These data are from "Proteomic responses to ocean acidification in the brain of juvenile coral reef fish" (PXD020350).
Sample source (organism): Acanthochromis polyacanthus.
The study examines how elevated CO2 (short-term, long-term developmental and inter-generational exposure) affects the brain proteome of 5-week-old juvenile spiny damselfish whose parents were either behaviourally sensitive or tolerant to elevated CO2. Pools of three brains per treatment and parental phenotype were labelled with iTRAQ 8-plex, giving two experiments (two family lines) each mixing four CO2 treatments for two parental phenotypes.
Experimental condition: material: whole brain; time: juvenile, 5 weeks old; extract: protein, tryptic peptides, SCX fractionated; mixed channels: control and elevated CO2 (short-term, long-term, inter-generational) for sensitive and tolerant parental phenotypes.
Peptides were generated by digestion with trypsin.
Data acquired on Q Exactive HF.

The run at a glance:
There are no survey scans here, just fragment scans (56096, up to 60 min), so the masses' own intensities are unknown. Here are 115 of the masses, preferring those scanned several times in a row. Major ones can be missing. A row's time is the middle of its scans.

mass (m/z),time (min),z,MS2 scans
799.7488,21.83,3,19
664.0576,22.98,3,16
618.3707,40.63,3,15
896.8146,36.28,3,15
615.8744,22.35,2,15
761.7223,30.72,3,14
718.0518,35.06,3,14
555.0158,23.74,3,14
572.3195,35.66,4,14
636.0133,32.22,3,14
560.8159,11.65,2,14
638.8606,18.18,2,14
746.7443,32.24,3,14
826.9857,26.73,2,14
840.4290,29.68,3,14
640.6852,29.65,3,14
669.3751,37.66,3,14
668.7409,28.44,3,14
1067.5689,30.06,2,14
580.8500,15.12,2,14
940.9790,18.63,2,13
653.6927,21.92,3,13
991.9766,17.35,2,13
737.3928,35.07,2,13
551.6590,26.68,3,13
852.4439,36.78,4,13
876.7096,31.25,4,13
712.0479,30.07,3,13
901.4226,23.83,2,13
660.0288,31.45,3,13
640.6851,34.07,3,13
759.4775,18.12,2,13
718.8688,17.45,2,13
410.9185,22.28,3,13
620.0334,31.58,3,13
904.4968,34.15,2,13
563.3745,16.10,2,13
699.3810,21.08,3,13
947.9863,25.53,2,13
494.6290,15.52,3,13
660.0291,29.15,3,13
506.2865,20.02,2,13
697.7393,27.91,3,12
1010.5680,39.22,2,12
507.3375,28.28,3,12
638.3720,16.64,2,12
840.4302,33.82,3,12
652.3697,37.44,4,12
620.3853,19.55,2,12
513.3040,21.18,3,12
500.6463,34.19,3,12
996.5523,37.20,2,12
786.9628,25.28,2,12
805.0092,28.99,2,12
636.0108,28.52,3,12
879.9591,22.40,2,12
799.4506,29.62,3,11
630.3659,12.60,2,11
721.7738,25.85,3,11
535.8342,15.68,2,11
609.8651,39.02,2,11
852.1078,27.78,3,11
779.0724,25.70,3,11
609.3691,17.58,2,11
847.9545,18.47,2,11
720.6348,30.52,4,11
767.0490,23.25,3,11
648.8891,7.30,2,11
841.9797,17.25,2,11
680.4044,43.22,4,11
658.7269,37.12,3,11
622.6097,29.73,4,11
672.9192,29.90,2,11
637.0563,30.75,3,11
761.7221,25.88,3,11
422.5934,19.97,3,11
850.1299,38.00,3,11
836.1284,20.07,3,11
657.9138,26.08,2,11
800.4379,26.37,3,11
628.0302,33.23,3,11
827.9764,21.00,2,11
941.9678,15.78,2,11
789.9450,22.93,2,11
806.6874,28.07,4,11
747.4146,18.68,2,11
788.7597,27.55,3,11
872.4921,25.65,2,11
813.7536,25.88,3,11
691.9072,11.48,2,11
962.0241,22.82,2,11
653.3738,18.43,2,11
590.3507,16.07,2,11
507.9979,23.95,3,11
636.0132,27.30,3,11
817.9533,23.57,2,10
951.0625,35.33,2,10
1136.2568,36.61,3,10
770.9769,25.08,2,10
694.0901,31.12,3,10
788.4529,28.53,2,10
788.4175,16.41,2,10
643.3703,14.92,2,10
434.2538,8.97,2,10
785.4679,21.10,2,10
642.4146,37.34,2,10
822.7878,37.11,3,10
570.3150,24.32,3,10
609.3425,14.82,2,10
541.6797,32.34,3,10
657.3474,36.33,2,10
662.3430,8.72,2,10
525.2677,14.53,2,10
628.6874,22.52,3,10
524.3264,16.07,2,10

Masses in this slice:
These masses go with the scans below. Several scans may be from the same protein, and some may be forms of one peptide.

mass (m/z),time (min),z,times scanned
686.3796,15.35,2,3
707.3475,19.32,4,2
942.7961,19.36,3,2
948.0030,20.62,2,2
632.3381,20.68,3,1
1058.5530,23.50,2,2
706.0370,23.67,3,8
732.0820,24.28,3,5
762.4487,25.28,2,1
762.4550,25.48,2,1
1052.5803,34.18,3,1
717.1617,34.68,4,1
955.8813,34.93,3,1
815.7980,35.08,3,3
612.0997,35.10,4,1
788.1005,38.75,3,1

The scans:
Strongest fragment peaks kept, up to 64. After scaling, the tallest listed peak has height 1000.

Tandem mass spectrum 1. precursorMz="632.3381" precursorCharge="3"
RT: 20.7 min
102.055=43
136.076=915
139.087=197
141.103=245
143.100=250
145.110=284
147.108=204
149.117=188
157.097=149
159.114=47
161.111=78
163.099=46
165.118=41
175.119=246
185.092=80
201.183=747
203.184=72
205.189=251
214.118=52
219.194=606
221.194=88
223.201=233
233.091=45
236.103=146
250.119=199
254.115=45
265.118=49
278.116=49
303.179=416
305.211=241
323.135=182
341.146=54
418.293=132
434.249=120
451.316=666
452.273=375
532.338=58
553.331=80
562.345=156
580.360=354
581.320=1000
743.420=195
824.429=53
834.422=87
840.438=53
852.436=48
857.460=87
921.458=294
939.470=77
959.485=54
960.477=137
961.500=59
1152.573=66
Match: (itraq8)-FEPSSSVNYEK(itraq8)
Chance of being right: 0.99
Runners-up: nothing close
Protein: Aconitate hydratase, mitochondrial (A0A3Q1EXI7)
Peaks accounted for: 581.320 -> b2+; 136.076 -> imm. Y; 451.316 -> y1+; 452.273 -> b1+; 580.360 -> y2+; 921.458 -> b6-H2O+; 305.211 -> intact tag; 743.420 -> y3+; 562.345 -> y2-H2O+; 157.097 -> internal PS-CO; 834.422 -> b5-H2O+; 857.460 -> y4+; 553.331 -> a2+; 185.092 -> internal PS; 939.470 -> b6+; 1152.573 -> b8+; 840.438 -> y4-NH3+; 214.118 -> internal VN; 852.436 -> b5+; 102.055 -> imm. E

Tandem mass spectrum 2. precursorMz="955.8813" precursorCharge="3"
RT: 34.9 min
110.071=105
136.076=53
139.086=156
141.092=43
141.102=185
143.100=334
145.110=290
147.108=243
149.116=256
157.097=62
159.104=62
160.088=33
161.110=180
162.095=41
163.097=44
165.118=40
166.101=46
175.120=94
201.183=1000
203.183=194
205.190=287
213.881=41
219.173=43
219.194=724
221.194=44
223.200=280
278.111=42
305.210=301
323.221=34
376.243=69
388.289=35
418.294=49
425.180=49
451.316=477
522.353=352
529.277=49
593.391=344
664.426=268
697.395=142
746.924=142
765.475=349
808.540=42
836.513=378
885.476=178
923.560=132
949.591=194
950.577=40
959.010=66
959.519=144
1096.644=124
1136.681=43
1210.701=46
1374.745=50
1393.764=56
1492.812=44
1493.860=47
Match: (itraq8)-AK(itraq8)DVNQEVYNFLATAAAK(itraq8)
Chance of being right: 0.99
Runners-up: nothing close
Protein: Aconitate hydratase, mitochondrial (A0A3Q1EXI7)
Peaks accounted for: 451.316 -> y1+; 836.513 -> y6+; 522.353 -> y2+; 765.475 -> y5+; 593.391 -> y3+; 305.210 -> intact tag; 664.426 -> y4+; 949.591 -> y7+; 885.476 -> b10++; 959.519 -> b11++ isotope; 697.395 -> b7++; 746.924 -> b8++; 923.560 -> b3+; 1096.644 -> y8+; 376.243 -> b1+; 959.010 -> b11++; 1393.764 -> b7+; 136.076 -> imm. Y; 425.180 -> internal YNF; 1210.701 -> y9+; 1136.681 -> b5+; 808.540 -> b2+

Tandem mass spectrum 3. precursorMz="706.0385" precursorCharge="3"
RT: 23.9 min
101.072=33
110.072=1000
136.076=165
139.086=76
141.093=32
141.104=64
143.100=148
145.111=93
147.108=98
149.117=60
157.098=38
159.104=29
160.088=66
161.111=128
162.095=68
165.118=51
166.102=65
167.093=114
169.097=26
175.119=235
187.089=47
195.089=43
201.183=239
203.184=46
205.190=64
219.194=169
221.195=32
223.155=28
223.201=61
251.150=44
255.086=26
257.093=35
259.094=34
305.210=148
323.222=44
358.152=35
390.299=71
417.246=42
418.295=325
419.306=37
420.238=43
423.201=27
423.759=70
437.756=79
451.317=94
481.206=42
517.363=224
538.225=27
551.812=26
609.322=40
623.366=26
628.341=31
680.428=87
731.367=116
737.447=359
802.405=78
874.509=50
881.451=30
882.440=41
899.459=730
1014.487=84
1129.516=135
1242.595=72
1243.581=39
Match: (itraq8)-IVYGHLDDPAGQEIER
Chance of being right: 0.99
Runners-up: nothing close
Protein: Aconitate hydratase, mitochondrial (A0A3Q1EXI7)
Peaks accounted for: 110.072 -> imm. H; 899.459 -> y8+; 737.447 -> b4+; 418.295 -> b1+; 175.119 -> y1+; 517.363 -> b2+; 136.076 -> imm. Y; 305.210 -> intact tag; 1129.516 -> y10+; 731.367 -> y6+; 167.093 -> internal GH-CO; 680.428 -> b3+; 1014.487 -> y9+; 437.756 -> b5++; 802.405 -> y7+; 1242.595 -> y11+; 390.299 -> a1+; 141.104 -> internal PA-CO; 874.509 -> b5+; 251.150 -> internal HL; 195.089 -> internal GH; 481.206 -> internal HLDD; 417.246 -> y3+; 882.440 -> y8-NH3+; 609.322 -> b8++; 358.152 -> internal YGH; 101.072 -> imm. Q; 881.451 -> y8-H2O+; 223.155 -> internal HL-CO; 423.201 -> internal GHLD; 169.097 -> internal PA; 551.812 -> b7++

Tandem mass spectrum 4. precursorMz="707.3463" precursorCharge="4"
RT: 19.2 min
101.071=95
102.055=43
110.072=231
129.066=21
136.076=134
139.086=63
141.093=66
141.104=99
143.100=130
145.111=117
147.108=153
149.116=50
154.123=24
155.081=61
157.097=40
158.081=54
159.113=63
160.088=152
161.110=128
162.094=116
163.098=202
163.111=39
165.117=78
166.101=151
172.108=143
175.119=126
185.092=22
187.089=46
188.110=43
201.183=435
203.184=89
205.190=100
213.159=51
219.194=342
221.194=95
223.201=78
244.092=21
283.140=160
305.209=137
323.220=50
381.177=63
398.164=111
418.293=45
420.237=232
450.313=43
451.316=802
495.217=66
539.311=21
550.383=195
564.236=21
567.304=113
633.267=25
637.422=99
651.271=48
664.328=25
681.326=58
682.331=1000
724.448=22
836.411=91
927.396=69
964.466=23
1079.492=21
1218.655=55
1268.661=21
Match: (itraq8)-DFDPGQDTYQHPPADNSSVK(itraq8)
Chance of being right: 0.99
Runners-up: nothing close
Protein: Aconitate hydratase, mitochondrial (A0A3Q1EXI7)
Peaks accounted for: 682.331 -> b3+; 451.316 -> y1+; 420.237 -> b1+; 110.072 -> imm. H; 550.383 -> y2+; 283.140 -> internal PGQ; 305.209 -> intact tag; 136.076 -> imm. Y; 567.304 -> b2+; 398.164 -> internal DPGQ; 637.422 -> y3+; 101.071 -> imm. Q; 836.411 -> b5+; 495.217 -> internal PPADN; 381.177 -> internal PPAD; 155.081 -> internal PG; 1218.655 -> y9+; 664.328 -> y15+++; 964.466 -> b6+; 724.448 -> y4+; 244.092 -> internal QD; 539.311 -> a2+; 1079.492 -> b7+

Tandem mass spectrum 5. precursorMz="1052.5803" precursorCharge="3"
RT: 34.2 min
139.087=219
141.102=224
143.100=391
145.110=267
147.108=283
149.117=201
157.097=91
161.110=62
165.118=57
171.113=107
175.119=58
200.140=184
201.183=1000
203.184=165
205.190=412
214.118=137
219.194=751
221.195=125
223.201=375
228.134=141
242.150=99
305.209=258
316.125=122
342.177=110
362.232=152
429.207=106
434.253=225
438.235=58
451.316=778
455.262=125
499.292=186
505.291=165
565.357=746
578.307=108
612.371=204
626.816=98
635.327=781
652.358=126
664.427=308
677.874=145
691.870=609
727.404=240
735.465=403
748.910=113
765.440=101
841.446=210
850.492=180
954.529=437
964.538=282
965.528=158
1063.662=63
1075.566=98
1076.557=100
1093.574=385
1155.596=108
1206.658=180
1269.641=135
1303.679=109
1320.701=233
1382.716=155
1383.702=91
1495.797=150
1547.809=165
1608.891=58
Match: (itraq8)-GHLDNISNNLLIGAVNIENDAVNK(itraq8)
Chance of being right: 0.99
Runners-up: nothing close
Protein: Aconitate hydratase, mitochondrial (A0A3Q1EXI7)
Peaks accounted for: 635.327 -> b9++; 451.316 -> y1+; 565.357 -> y2+; 691.870 -> b10++; 954.529 -> b6+; 735.465 -> y4+; 1093.574 -> y7+; 664.427 -> y3+; 964.538 -> y6+; 305.209 -> intact tag; 727.404 -> b4+; 1320.701 -> y9+; 841.446 -> b5+; 612.371 -> b3+; 499.292 -> b2+; 200.140 -> internal NI-CO; 850.492 -> y5+; 1206.658 -> y8+; 1547.809 -> y12+; 1382.716 -> b10+; 362.232 -> b1+; 1495.797 -> b11+; 228.134 -> internal NI; 214.118 -> internal VN; 1269.641 -> b9+; 455.262 -> internal NNLL; 316.125 -> internal SNN; 342.177 -> internal NNL; 1303.679 -> y9-NH3+; 1155.596 -> b8+; 578.307 -> b8++; 171.113 -> internal IG; 429.207 -> internal NISN; 1076.557 -> y7-NH3+; 242.150 -> internal IGA; 626.816 -> b9-NH3++; 1075.566 -> y7-H2O+; 1608.891 -> b12+

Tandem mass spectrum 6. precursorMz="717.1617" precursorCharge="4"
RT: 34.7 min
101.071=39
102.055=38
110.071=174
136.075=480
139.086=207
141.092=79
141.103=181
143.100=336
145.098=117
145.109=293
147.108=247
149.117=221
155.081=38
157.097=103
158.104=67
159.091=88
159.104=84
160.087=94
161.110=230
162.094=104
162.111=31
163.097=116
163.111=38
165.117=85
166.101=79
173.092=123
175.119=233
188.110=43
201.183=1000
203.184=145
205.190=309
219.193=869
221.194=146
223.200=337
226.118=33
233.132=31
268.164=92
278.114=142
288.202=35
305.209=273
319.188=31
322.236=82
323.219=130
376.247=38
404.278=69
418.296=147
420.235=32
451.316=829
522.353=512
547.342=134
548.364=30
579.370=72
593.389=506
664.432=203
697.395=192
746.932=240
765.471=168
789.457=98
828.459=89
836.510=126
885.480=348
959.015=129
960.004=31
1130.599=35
The same neutral mass as scan 2, at another charge and at about the same time. The peaks in common include that scan's b10++, b11++, y1+, y2+, y3+, y4+, y5+ and y6+.
Match: (itraq8)-AK(itraq8)DVNQEVYNFLATAAAK(itraq8)
Chance of being right: 0.99
Runners-up: nothing close
Protein: Aconitate hydratase, mitochondrial (A0A3Q1EXI7)
Peaks accounted for: 451.316 -> y1+; 522.353 -> y2+; 593.389 -> y3+; 136.075 -> imm. Y; 885.480 -> b10++; 305.209 -> intact tag; 746.932 -> b8++; 664.432 -> y4+; 697.395 -> b7++; 765.471 -> y5+; 959.015 -> b11++; 836.510 -> y6+; 828.459 -> b9++; 101.071 -> imm. Q; 102.055 -> imm. E; 376.247 -> b1+

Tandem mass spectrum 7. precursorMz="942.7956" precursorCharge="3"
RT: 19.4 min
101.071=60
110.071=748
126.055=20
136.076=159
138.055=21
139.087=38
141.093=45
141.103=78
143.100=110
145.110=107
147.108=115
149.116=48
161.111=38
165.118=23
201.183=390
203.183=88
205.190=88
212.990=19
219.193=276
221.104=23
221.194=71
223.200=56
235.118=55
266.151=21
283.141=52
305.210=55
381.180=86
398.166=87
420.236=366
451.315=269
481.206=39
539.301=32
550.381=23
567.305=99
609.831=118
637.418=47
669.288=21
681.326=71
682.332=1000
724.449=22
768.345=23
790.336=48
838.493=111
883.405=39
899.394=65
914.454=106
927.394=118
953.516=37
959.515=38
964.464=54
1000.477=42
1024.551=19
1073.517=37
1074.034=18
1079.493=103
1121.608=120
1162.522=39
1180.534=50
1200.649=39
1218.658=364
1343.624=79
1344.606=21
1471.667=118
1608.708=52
The same neutral mass as scan 4, at another charge and at about the same time. Recurring here: scan 4's b3+, b6+, b7+, y1+, y2+, y3+, y4+ and y9+.
Match: (itraq8)-DFDPGQDTYQHPPADNSSVK(itraq8)
Chance of being right: 0.99
Runners-up: nothing close
Protein: Aconitate hydratase, mitochondrial (A0A3Q1EXI7)
Peaks accounted for: 682.332 -> b3+; 110.071 -> imm. H; 420.236 -> b1+; 1218.658 -> y9+; 451.315 -> y1+; 136.076 -> imm. Y; 1121.608 -> y8+; 1471.667 -> b10+; 609.831 -> y9++; 838.493 -> y5+; 1079.493 -> b7+; 567.305 -> b2+; 398.166 -> internal DPGQ; 101.071 -> imm. Q; 235.118 -> internal HP; 305.210 -> intact tag; 964.464 -> b6+; 283.141 -> internal PGQ; 1608.708 -> b11+; 1180.534 -> b8+; 637.418 -> y3+; 1162.522 -> b8-H2O+; 1200.649 -> y9-H2O+; 953.516 -> y6+; 550.381 -> y2+; 724.449 -> y4+; 1024.551 -> y7+

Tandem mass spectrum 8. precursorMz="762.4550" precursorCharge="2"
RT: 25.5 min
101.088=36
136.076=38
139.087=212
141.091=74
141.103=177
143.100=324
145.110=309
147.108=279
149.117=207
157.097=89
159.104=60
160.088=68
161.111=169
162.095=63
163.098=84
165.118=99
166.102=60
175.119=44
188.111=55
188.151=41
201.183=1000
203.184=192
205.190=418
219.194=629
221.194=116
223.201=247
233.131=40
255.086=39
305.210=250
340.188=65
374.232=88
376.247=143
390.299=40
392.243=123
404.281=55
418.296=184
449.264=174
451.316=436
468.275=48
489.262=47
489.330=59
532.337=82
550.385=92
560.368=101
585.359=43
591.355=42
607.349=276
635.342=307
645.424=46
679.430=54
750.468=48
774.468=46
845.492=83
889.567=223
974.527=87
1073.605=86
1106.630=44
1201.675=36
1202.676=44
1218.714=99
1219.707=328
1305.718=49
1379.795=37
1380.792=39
Match: (itraq8)-SGWPLEVK(itraq8)
Chance of being right: 0.99
Runners-up: nothing close
Protein: Aconitate hydratase, mitochondrial (A0A3Q1EXI7)
Peaks accounted for: 451.316 -> y1+; 635.342 -> b3+; 607.349 -> a3+; 305.210 -> intact tag; 889.567 -> y5+; 449.264 -> b2+; 392.243 -> b1+; 550.385 -> y2+; 974.527 -> b6+; 1073.605 -> b7+; 845.492 -> b5+; 340.188 -> internal PLE; 679.430 -> y3+

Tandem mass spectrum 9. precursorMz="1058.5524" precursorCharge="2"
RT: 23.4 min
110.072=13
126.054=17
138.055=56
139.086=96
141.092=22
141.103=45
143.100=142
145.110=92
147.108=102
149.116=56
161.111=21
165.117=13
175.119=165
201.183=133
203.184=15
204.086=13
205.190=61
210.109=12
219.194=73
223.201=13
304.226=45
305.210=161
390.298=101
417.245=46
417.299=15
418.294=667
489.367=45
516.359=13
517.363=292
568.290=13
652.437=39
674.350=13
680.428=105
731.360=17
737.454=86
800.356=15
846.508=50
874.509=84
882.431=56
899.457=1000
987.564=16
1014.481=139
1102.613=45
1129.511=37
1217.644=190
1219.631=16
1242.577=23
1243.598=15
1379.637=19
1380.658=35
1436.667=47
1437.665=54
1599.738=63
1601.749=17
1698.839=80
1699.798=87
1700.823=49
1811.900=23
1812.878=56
The same neutral mass as scan 3, in a different charge state and at about the same time. The peaks in common include scan 3's b5+, y1+, y3+, y6+, y8+, y9+, y10+ and y11+.
Match: (itraq8)-IVYGHLDDPAGQEIER
Chance of being right: 0.99
Runners-up: nothing close
Protein: Aconitate hydratase, mitochondrial (A0A3Q1EXI7)
Peaks accounted for: 899.457 -> y8+; 418.294 -> b1+; 517.363 -> b2+; 1217.644 -> b8+; 175.119 -> y1+; 305.210 -> intact tag; 1014.481 -> y9+; 680.428 -> b3+; 390.298 -> a1+; 737.454 -> b4+; 874.509 -> b5+; 1599.738 -> y14+; 882.431 -> y8-NH3+; 1437.665 -> y13+ isotope; 846.508 -> a5+; 1436.667 -> y13+; 417.245 -> y3+; 1102.613 -> b7+; 489.367 -> a2+; 652.437 -> a3+; 1129.511 -> y10+; 1242.577 -> y11+; 1379.637 -> y12+; 731.360 -> y6+; 110.072 -> imm. H; 674.350 -> y5+

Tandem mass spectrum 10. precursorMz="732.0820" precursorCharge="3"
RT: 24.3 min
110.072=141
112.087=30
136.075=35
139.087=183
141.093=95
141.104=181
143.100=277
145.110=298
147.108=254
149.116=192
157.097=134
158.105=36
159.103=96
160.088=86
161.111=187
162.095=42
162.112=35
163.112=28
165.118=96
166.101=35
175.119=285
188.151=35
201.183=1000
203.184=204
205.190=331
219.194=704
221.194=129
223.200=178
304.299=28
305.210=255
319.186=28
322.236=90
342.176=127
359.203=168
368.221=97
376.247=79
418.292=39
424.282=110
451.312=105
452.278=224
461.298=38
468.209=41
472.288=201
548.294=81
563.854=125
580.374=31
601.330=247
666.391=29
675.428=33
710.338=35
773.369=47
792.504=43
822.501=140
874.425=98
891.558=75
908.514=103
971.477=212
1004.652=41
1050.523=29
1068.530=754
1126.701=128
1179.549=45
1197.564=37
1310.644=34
Match: (itraq8)-FK(itraq8)LEPPTGDELPSR
Chance of being right: 0.99
Runners-up: nothing close
Protein: Aconitate hydratase, mitochondrial (A0A3Q1EXI7)
Peaks accounted for: 1068.530 -> y10+; 175.119 -> y1+; 305.210 -> intact tag; 601.330 -> y5+; 452.278 -> b1+; 971.477 -> y9+; 472.288 -> y4+; 359.203 -> y3+; 1126.701 -> b4+; 342.176 -> y3-NH3+; 563.854 -> b4++; 424.282 -> a1+; 874.425 -> y8+; 773.369 -> y7+; 1179.549 -> y11-H2O+; 468.209 -> internal PPTGD; 1197.564 -> y11+; 1310.644 -> y12+; 675.428 -> internal K(itraq8)LE; 112.087 -> imm. R-NH3; 1050.523 -> y10-H2O+

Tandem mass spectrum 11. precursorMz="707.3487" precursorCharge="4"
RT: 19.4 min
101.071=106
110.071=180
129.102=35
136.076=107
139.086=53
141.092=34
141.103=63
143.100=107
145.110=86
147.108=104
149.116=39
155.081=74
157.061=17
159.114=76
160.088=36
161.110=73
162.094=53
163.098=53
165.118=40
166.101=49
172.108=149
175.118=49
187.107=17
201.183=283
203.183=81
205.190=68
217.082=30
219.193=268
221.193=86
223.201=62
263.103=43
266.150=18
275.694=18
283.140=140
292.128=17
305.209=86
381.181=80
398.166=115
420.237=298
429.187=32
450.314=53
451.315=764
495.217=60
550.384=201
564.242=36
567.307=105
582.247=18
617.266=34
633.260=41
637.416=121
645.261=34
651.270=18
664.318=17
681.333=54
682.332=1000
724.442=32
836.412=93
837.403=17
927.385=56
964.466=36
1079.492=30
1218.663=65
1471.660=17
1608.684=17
The same neutral mass as scan 7, at another charge and at about the same time. Shared peaks include that scan's b6+, b7+, b10+, y1+, y2+, y3+, y4+ and y9+.
Match: (itraq8)-DFDPGQDTYQHPPADNSSVK(itraq8)
Chance of being right: 0.99
Runners-up: nothing close
Protein: Aconitate hydratase, mitochondrial (A0A3Q1EXI7)
Peaks accounted for: 682.332 -> b3+; 451.315 -> y1+; 420.237 -> b1+; 550.384 -> y2+; 110.071 -> imm. H; 283.140 -> internal PGQ; 637.416 -> y3+; 398.166 -> internal DPGQ; 136.076 -> imm. Y; 101.071 -> imm. Q; 567.307 -> b2+; 836.412 -> b5+; 305.209 -> intact tag; 155.081 -> internal PG; 1218.663 -> y9+; 495.217 -> internal PPADN; 263.103 -> internal FD; 964.466 -> b6+; 429.187 -> internal YQH; 724.442 -> y4+; 1079.492 -> b7+; 217.082 -> internal DT; 582.247 -> internal PPADNS; 266.150 -> internal PPA; 275.694 -> y2++; 664.318 -> y15+++; 187.107 -> internal SV; 1471.660 -> b10+; 292.128 -> internal YQ

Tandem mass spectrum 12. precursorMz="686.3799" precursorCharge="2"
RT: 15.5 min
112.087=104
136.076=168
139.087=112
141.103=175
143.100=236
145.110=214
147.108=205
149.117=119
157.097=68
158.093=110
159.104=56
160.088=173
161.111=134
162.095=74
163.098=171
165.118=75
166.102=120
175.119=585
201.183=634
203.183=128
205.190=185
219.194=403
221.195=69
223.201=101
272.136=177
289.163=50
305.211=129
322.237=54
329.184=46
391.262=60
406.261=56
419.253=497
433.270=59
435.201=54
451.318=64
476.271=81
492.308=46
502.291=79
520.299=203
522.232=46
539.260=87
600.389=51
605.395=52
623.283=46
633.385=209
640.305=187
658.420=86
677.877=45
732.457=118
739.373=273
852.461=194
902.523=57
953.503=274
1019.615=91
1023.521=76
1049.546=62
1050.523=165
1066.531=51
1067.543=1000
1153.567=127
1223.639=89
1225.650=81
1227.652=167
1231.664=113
Match: (itraq8)-NTIVTSYNR
Chance of being right: 0.99
Runners-up: nothing close
Protein: Aconitate hydratase, mitochondrial (A0A3Q1EXI7)
Peaks accounted for: 175.119 -> y1+; 419.253 -> b1+; 953.503 -> y8+; 739.373 -> y6+; 633.385 -> b3+; 520.299 -> b2+; 852.461 -> y7+; 640.305 -> y5+; 272.136 -> y2-NH3+; 136.076 -> imm. Y; 305.211 -> intact tag; 732.457 -> b4+; 158.093 -> y1-NH3+; 112.087 -> imm. R-NH3; 539.260 -> y4+; 502.291 -> b2-H2O+; 391.262 -> a1+; 902.523 -> b6-H2O+; 435.201 -> y3-NH3+; 605.395 -> a3+; 289.163 -> y2+; 623.283 -> y5-NH3+; 492.308 -> a2+; 522.232 -> y4-NH3+; 677.877 -> precursor-NH3++

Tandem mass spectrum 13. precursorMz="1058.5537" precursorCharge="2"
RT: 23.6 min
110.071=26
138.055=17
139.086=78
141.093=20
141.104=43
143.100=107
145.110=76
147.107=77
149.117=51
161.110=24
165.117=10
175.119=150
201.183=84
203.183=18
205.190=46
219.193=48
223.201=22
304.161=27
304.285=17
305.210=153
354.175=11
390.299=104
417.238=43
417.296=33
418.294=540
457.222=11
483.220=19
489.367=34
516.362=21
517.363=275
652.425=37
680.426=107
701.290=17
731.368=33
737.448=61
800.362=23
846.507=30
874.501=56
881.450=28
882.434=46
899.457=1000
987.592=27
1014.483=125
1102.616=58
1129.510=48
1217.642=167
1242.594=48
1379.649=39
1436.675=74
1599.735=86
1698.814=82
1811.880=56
Same neutral mass as scan 3, in a different charge state and at about the same time. Shared peaks include scan 3's b4+, b5+, y1+, y6+, y8+, y9+, y10+ and y11+.
Match: (itraq8)-IVYGHLDDPAGQEIER
Chance of being right: 0.99
Runners-up: nothing close
Protein: Aconitate hydratase, mitochondrial (A0A3Q1EXI7)
Peaks accounted for: 899.457 -> y8+; 418.294 -> b1+; 517.363 -> b2+; 1217.642 -> b8+; 305.210 -> intact tag; 175.119 -> y1+; 1014.483 -> y9+; 680.426 -> b3+; 390.299 -> a1+; 1599.735 -> y14+; 1698.814 -> y15+; 1436.675 -> y13+; 737.448 -> b4+; 1102.616 -> b7+; 874.501 -> b5+; 1129.510 -> y10+; 1242.594 -> y11+; 882.434 -> y8-NH3+; 1379.649 -> y12+; 652.425 -> a3+; 489.367 -> a2+; 731.368 -> y6+; 846.507 -> a5+; 881.450 -> y8-H2O+; 304.161 -> y2+; 987.592 -> b6+; 110.071 -> imm. H; 483.220 -> internal PAGQE; 354.175 -> internal PAGQ; 457.222 -> internal VYGH

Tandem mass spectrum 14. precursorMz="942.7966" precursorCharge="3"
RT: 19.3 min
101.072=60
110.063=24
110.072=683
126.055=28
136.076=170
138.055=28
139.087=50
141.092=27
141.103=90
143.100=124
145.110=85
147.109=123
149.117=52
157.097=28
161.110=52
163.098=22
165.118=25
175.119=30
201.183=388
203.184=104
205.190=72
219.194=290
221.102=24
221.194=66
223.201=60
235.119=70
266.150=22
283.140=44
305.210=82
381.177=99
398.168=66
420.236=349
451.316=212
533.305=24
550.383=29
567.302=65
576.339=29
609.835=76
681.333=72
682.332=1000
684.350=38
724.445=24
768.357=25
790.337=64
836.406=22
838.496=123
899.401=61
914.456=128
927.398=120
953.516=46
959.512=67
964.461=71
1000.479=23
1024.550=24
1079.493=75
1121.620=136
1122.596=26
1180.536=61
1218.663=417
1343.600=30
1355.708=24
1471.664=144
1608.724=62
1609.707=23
Same neutral mass as scan 11, in a different charge state and at about the same time. Recurring here: scan 11's b5+, b6+, b7+, b10+, y1+, y2+, y4+ and y9+.
Match: (itraq8)-DFDPGQDTYQHPPADNSSVK(itraq8)
Chance of being right: 0.99
Runners-up: nothing close
Protein: Aconitate hydratase, mitochondrial (A0A3Q1EXI7)
Peaks accounted for: 682.332 -> b3+; 110.072 -> imm. H; 1218.663 -> y9+; 420.236 -> b1+; 451.316 -> y1+; 136.076 -> imm. Y; 1471.664 -> b10+; 1121.620 -> y8+; 838.496 -> y5+; 381.177 -> internal PPAD; 305.210 -> intact tag; 609.835 -> y9++; 1079.493 -> b7+; 964.461 -> b6+; 235.119 -> internal HP; 398.168 -> internal DPGQ; 567.302 -> b2+; 1608.724 -> b11+; 1180.536 -> b8+; 101.072 -> imm. Q; 953.516 -> y6+; 283.140 -> internal PGQ; 1343.600 -> b9+; 550.383 -> y2+; 724.445 -> y4+; 1024.550 -> y7+; 1355.708 -> y10+; 266.150 -> internal PPA; 836.406 -> b5+

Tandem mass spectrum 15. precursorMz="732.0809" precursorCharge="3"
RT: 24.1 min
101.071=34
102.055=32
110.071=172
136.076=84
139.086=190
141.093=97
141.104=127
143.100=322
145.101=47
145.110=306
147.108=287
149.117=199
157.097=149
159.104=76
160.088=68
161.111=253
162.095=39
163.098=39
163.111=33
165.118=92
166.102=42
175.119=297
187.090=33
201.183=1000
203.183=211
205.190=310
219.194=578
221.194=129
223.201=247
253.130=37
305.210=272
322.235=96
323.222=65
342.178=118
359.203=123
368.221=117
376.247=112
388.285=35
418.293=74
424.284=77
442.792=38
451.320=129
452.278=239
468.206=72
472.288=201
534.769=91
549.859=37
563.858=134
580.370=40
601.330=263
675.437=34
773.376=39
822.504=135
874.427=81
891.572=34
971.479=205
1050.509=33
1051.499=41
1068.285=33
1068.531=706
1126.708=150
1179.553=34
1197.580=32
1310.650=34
The same precursor as scan 10 and at about the same time. Shared peaks include that scan's y4+, y5+, y7+, y8+, y9+, y10+, y11+ and y12+.
Match: (itraq8)-FK(itraq8)LEPPTGDELPSR
Chance of being right: 0.99
Runners-up: nothing close
Protein: Aconitate hydratase, mitochondrial (A0A3Q1EXI7)
Peaks accounted for: 1068.531 -> y10+; 175.119 -> y1+; 305.210 -> intact tag; 601.330 -> y5+; 452.278 -> b1+; 971.479 -> y9+; 472.288 -> y4+; 1126.708 -> b4+; 563.858 -> b4++; 359.203 -> y3+; 342.178 -> y3-NH3+; 534.769 -> y10++; 874.427 -> y8+; 424.284 -> a1+; 468.206 -> internal PPTGD; 1051.499 -> y10-NH3+; 773.376 -> y7+; 442.792 -> b2++; 1179.553 -> y11-H2O+; 1310.650 -> y12+; 675.437 -> internal K(itraq8)LE; 1050.509 -> y10-H2O+; 102.055 -> imm. E; 1197.580 -> y11+

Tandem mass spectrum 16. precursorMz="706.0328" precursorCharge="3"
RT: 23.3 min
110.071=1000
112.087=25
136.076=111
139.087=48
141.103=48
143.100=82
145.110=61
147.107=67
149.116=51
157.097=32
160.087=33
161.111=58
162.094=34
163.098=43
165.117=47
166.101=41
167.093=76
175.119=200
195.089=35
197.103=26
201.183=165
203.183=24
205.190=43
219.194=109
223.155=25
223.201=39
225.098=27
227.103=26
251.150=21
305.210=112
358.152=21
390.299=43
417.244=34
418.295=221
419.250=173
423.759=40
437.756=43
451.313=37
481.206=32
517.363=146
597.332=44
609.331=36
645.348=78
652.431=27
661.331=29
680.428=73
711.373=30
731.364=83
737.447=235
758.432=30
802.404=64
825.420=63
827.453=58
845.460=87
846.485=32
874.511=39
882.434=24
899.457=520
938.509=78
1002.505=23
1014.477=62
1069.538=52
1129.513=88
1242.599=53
Same neutral mass as scan 9, in a different charge state and at about the same time. Recurring here: that scan's b5+, y1+, y3+, y6+, y8+, y9+, y10+ and y11+.
Match: (itraq8)-IVYGHLDDPAGQEIER
Chance of being right: 0.99
Runners-up: nothing close
Protein: Aconitate hydratase, mitochondrial (A0A3Q1EXI7)
Peaks accounted for: 110.071 -> imm. H; 899.457 -> y8+; 737.447 -> b4+; 418.295 -> b1+; 175.119 -> y1+; 517.363 -> b2+; 305.210 -> intact tag; 136.076 -> imm. Y; 1129.513 -> y10+; 731.364 -> y6+; 167.093 -> internal GH-CO; 680.428 -> b3+; 802.404 -> y7+; 1014.477 -> y9+; 1242.599 -> y11+; 437.756 -> b5++; 390.299 -> a1+; 874.511 -> b5+; 609.331 -> b8++; 195.089 -> internal GH; 417.244 -> y3+; 481.206 -> internal HLDD; 652.431 -> a3+; 112.087 -> imm. R-NH3; 223.155 -> internal HL-CO; 882.434 -> y8-NH3+; 358.152 -> internal YGH; 251.150 -> internal HL
Likely interfering peptide: (itraq8)-NPEISHMLNNPELM(ox)R, 3+, precursor 705.69. Ions: 645.348 -> b3+; 661.331 -> y5+; 758.432 -> b4+; 845.460 -> b5+; 1002.505 -> y8+

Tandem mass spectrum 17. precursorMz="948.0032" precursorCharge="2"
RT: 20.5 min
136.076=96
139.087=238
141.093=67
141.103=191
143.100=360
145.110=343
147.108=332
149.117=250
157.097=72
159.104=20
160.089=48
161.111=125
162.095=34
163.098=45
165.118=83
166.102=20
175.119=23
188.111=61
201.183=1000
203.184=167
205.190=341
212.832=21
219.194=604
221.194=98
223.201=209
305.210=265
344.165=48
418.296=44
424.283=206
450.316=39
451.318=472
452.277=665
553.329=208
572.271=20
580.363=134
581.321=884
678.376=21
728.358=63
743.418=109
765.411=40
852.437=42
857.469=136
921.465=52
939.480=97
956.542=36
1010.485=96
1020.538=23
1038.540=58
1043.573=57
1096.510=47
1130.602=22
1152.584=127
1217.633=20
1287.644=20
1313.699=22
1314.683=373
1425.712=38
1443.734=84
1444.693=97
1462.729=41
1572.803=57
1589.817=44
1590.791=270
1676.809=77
Same neutral mass as scan 1, at another charge and at about the same time. Recurring here: that scan's b2+, b5+, b6+, b8+, y1+, y2+, y3+ and y4+.
Match: (itraq8)-FEPSSSVNYEK(itraq8)
Chance of being right: 0.99
Runners-up: nothing close
Protein: Aconitate hydratase, mitochondrial (A0A3Q1EXI7)
Peaks accounted for: 581.321 -> b2+; 452.277 -> b1+; 451.318 -> y1+; 1314.683 -> y9+; 553.329 -> a2+; 424.283 -> a1+; 857.469 -> y4+; 580.363 -> y2+; 1152.584 -> b8+; 743.418 -> y3+; 1444.693 -> b10+; 939.480 -> b6+; 136.076 -> imm. Y; 1443.734 -> y10+; 1038.540 -> b7+; 1043.573 -> y6+; 921.465 -> b6-H2O+; 852.437 -> b5+; 765.411 -> b4+; 1425.712 -> y10-H2O+; 956.542 -> y5+; 1020.538 -> b7-H2O+; 1130.602 -> y7+; 678.376 -> b3+; 1217.633 -> y8+; 572.271 -> internal PSSSVN

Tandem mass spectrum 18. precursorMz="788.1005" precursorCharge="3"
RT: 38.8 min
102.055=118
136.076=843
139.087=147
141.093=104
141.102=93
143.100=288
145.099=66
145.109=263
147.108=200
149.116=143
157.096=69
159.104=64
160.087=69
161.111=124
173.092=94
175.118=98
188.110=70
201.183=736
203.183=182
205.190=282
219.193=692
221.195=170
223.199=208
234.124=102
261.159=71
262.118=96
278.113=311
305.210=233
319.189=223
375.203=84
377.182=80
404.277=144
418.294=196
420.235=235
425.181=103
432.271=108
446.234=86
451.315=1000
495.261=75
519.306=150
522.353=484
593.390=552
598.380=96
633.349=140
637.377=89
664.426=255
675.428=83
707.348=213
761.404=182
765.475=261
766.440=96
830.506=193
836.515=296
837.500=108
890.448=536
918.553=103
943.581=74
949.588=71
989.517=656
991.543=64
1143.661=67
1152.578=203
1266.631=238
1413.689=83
Relative to scan 6, the neutral mass is about 503.34 Da lighter. Recurring here: scan 6's y1+, y2+, y3+, y4+, y5+ and y6+.
Match: (itraq8)-DVNQEVYNFLATAAAK(itraq8)
Chance of being right: 0.99
Runners-up: nothing close
Protein: Aconitate hydratase, mitochondrial (A0A3Q1EXI7)
Peaks accounted for: 451.315 -> y1+; 136.076 -> imm. Y; 989.517 -> b6+; 593.390 -> y3+; 890.448 -> b5+; 522.353 -> y2+; 278.113 -> internal YN; 836.515 -> y6+; 765.475 -> y5+; 664.426 -> y4+; 1266.631 -> b8+; 420.235 -> b1+; 305.210 -> intact tag; 1152.578 -> b7+; 761.404 -> b4+; 519.306 -> b2+; 633.349 -> b3+; 102.055 -> imm. E; 425.181 -> internal YNF; 234.124 -> internal NF-CO; 262.118 -> internal NF; 173.092 -> internal AT; 375.203 -> internal NFL; 1413.689 -> b9+; 377.182 -> internal VYN; 261.159 -> internal FL; 949.588 -> y7+

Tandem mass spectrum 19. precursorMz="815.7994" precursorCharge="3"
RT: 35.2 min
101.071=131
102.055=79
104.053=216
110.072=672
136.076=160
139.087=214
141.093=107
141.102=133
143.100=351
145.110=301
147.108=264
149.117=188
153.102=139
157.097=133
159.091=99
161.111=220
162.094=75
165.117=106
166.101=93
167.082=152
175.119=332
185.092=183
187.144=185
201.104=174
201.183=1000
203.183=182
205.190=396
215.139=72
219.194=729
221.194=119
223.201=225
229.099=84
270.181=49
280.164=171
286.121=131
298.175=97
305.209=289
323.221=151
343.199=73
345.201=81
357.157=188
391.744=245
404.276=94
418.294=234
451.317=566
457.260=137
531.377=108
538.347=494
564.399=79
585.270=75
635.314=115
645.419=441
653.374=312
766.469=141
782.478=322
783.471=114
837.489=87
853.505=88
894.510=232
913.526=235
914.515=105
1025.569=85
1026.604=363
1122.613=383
Match: (itraq8)-LLNHMLPSLPMGAIDSK(itraq8)
Chance of being right: 0.99
Runners-up: nothing close
Protein: Monoglyceride lipase (A0A3Q1GIM2)
Peaks accounted for: 110.072 -> imm. H; 451.317 -> y1+; 538.347 -> y2+; 645.419 -> b3+; 1122.613 -> y8+; 1026.604 -> b6+; 782.478 -> b4+; 653.374 -> y3+; 305.209 -> intact tag; 391.744 -> b4++; 913.526 -> b5+; 418.294 -> b1+; 894.510 -> y6+; 104.053 -> imm. M; 357.157 -> internal PMGA; 280.164 -> internal LPS-H2O; 766.469 -> y4+; 457.260 -> b5++; 286.121 -> internal PMG; 531.377 -> b2+; 298.175 -> internal LPS; 837.489 -> y5+; 1025.569 -> y7+; 585.270 -> internal PMGAID

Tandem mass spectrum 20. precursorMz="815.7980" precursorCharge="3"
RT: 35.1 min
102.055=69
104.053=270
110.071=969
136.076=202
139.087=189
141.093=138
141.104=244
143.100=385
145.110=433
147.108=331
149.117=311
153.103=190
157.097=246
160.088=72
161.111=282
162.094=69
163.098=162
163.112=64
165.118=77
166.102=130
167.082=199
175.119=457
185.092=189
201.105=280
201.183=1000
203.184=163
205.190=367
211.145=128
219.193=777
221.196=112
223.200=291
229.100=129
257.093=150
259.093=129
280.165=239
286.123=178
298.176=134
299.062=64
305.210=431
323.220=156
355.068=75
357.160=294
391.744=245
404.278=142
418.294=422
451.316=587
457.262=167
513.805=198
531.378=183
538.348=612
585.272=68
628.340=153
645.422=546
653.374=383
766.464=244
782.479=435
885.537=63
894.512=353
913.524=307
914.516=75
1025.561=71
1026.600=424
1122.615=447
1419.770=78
The same precursor as scan 19 and at about the same time. The peaks in common include that scan's b6+, y1+, y2+, y3+, y4+, y6+, y7+ and y8+.
Match: (itraq8)-LLNHMLPSLPMGAIDSK(itraq8)
Chance of being right: 0.99
Runners-up: nothing close
Protein: Monoglyceride lipase (A0A3Q1GIM2)
Peaks accounted for: 110.071 -> imm. H; 538.348 -> y2+; 451.316 -> y1+; 645.422 -> b3+; 1122.615 -> y8+; 782.479 -> b4+; 305.210 -> intact tag; 1026.600 -> b6+; 418.294 -> b1+; 653.374 -> y3+; 894.512 -> y6+; 913.524 -> b5+; 357.160 -> internal PMGA; 201.105 -> internal PM-CO; 104.053 -> imm. M; 157.097 -> internal PS-CO; 391.744 -> b4++; 766.464 -> y4+; 280.165 -> internal LPS-H2O; 167.082 -> internal PS-H2O; 513.805 -> b6++; 185.092 -> internal PS; 531.378 -> b2+; 286.123 -> internal PMG; 457.262 -> b5++; 298.176 -> internal LPS; 229.100 -> internal PM; 211.145 -> internal LP; 1419.770 -> y11+; 1025.561 -> y7+; 585.272 -> internal PMGAID

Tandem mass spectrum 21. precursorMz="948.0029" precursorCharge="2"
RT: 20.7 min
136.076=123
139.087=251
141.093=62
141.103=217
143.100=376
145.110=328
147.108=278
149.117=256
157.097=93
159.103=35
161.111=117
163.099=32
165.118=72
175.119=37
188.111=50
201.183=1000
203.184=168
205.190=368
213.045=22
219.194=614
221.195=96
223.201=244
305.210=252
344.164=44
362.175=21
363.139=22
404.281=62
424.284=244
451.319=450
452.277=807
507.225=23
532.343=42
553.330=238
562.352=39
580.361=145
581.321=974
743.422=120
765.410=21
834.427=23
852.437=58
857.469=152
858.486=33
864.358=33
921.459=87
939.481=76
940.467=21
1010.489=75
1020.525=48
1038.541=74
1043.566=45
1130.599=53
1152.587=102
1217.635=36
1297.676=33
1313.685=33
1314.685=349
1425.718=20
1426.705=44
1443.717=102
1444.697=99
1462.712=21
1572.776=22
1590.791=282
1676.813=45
The same precursor as scan 17 and at about the same time. The peaks in common include that scan's y2+, y3+, y4+, y6+, y7+, y8+, y9+ and y10+.
Match: (itraq8)-FEPSSSVNYEK(itraq8)
Chance of being right: 0.99
Runners-up: nothing close
Protein: Aconitate hydratase, mitochondrial (A0A3Q1EXI7)
Peaks accounted for: 581.321 -> b2+; 452.277 -> b1+; 451.319 -> y1+; 1314.685 -> y9+; 305.210 -> intact tag; 424.284 -> a1+; 553.330 -> a2+; 857.469 -> y4+; 580.361 -> y2+; 136.076 -> imm. Y; 743.422 -> y3+; 1152.587 -> b8+; 1443.717 -> y10+; 1444.697 -> b10+; 921.459 -> b6-H2O+; 939.481 -> b6+; 1038.541 -> b7+; 852.437 -> b5+; 1130.599 -> y7+; 1020.525 -> b7-H2O+; 1043.566 -> y6+; 562.352 -> y2-H2O+; 1217.635 -> y8+; 1297.676 -> y9-NH3+; 834.427 -> b5-H2O+; 765.410 -> b4+; 1425.718 -> y10-H2O+

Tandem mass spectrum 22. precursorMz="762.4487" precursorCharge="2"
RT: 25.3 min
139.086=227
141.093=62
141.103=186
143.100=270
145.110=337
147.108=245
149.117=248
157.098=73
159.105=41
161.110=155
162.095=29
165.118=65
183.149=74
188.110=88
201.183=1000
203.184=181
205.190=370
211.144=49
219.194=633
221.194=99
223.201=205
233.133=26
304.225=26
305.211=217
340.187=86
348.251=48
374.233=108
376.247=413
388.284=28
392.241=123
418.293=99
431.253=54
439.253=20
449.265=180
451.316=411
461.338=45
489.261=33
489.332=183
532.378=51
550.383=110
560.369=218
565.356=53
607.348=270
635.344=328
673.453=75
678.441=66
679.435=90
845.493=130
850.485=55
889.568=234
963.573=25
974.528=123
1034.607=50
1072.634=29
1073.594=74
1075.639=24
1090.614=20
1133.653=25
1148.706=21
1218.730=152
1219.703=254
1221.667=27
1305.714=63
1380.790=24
Same precursor as scan 8 and at about the same time. The peaks in common include scan 8's b3+, b5+, b6+, b7+, y1+, y2+, y3+ and y5+.
Match: (itraq8)-SGWPLEVK(itraq8)
Chance of being right: 0.90
Runners-up: nothing close
Protein: Aconitate hydratase, mitochondrial (A0A3Q1EXI7)
Peaks accounted for: 451.316 -> y1+; 635.344 -> b3+; 607.348 -> a3+; 889.568 -> y5+; 305.211 -> intact tag; 449.265 -> b2+; 845.493 -> b5+; 392.241 -> b1+; 974.528 -> b6+; 550.383 -> y2+; 679.435 -> y3+; 340.187 -> internal PLE; 1073.594 -> b7+; 431.253 -> b2-H2O+; 532.378 -> y2-H2O+; 1075.639 -> y6+; 439.253 -> internal PLEV

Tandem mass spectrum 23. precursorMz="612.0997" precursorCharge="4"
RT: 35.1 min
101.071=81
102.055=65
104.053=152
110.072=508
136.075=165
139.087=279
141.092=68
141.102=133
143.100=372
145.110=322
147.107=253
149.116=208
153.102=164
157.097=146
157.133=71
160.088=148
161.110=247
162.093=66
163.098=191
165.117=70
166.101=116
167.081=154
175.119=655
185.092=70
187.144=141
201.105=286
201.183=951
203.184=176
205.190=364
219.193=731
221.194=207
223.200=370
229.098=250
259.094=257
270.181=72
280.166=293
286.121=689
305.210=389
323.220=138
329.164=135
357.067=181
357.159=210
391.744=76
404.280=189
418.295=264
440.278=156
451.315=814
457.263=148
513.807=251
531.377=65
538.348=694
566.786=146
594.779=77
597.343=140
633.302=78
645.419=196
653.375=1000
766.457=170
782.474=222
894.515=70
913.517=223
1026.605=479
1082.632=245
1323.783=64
Same neutral mass as scan 20, in a different charge state and at about the same time. The peaks in common include that scan's b5++, b6+, b6++, y1+, y2+, y3+, y4+ and y6+.
Match: (itraq8)-LLNHMLPSLPMGAIDSK(itraq8)
Chance of being right: 0.99
Runners-up: nothing close
Protein: Monoglyceride lipase (A0A3Q1GIM2)
Peaks accounted for: 653.375 -> y3+; 451.315 -> y1+; 538.348 -> y2+; 286.121 -> internal PMG; 110.072 -> imm. H; 1026.605 -> b6+; 305.210 -> intact tag; 418.295 -> b1+; 513.807 -> b6++; 913.517 -> b5+; 782.474 -> b4+; 357.159 -> internal PMGA; 645.419 -> b3+; 766.457 -> y4+; 104.053 -> imm. M; 457.263 -> b5++; 391.744 -> b4++; 894.515 -> y6+; 531.377 -> b2+; 1323.783 -> b9+

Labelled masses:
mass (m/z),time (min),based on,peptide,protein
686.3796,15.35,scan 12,(itraq8)-NTIVTSYNR,"Aconitate hydratase, mitochondrial (A0A3Q1EXI7)"
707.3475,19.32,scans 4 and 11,(itraq8)-DFDPGQDTYQHPPADNSSVK(itraq8),"Aconitate hydratase, mitochondrial (A0A3Q1EXI7)"
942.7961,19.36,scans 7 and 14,(itraq8)-DFDPGQDTYQHPPADNSSVK(itraq8),"Aconitate hydratase, mitochondrial (A0A3Q1EXI7)"
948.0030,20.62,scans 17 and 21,(itraq8)-FEPSSSVNYEK(itraq8),"Aconitate hydratase, mitochondrial (A0A3Q1EXI7)"
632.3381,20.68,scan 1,(itraq8)-FEPSSSVNYEK(itraq8),"Aconitate hydratase, mitochondrial (A0A3Q1EXI7)"
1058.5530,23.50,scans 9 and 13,(itraq8)-IVYGHLDDPAGQEIER,"Aconitate hydratase, mitochondrial (A0A3Q1EXI7)"
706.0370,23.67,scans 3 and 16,(itraq8)-IVYGHLDDPAGQEIER,"Aconitate hydratase, mitochondrial (A0A3Q1EXI7)"
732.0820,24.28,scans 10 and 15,(itraq8)-FK(itraq8)LEPPTGDELPSR,"Aconitate hydratase, mitochondrial (A0A3Q1EXI7)"
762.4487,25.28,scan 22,(itraq8)-SGWPLEVK(itraq8),"Aconitate hydratase, mitochondrial (A0A3Q1EXI7)"
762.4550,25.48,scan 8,(itraq8)-SGWPLEVK(itraq8),"Aconitate hydratase, mitochondrial (A0A3Q1EXI7)"
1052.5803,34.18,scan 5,(itraq8)-GHLDNISNNLLIGAVNIENDAVNK(itraq8),"Aconitate hydratase, mitochondrial (A0A3Q1EXI7)"
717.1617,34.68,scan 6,(itraq8)-AK(itraq8)DVNQEVYNFLATAAAK(itraq8),"Aconitate hydratase, mitochondrial (A0A3Q1EXI7)"
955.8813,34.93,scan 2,(itraq8)-AK(itraq8)DVNQEVYNFLATAAAK(itraq8),"Aconitate hydratase, mitochondrial (A0A3Q1EXI7)"
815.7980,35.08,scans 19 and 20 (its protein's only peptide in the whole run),(itraq8)-LLNHMLPSLPMGAIDSK(itraq8),Monoglyceride lipase (A0A3Q1GIM2) (rests on one peptide)
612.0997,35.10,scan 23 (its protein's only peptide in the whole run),(itraq8)-LLNHMLPSLPMGAIDSK(itraq8),Monoglyceride lipase (A0A3Q1GIM2) (rests on one peptide)
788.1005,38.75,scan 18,(itraq8)-DVNQEVYNFLATAAAK(itraq8),"Aconitate hydratase, mitochondrial (A0A3Q1EXI7)"

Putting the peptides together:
- Scans 1, 2, 3, 4, 5, 6, 7, 8, 9, 10, 11, 12, 13, 14, 15, 16, 17, 18, 21 and 22: 9 peptides of Aconitate hydratase, mitochondrial (A0A3Q1EXI7). These scans cover residues 37-47, 69-84, 143-160, 371-378, 466-474, 522-555 and 608-631 of its 779 residues.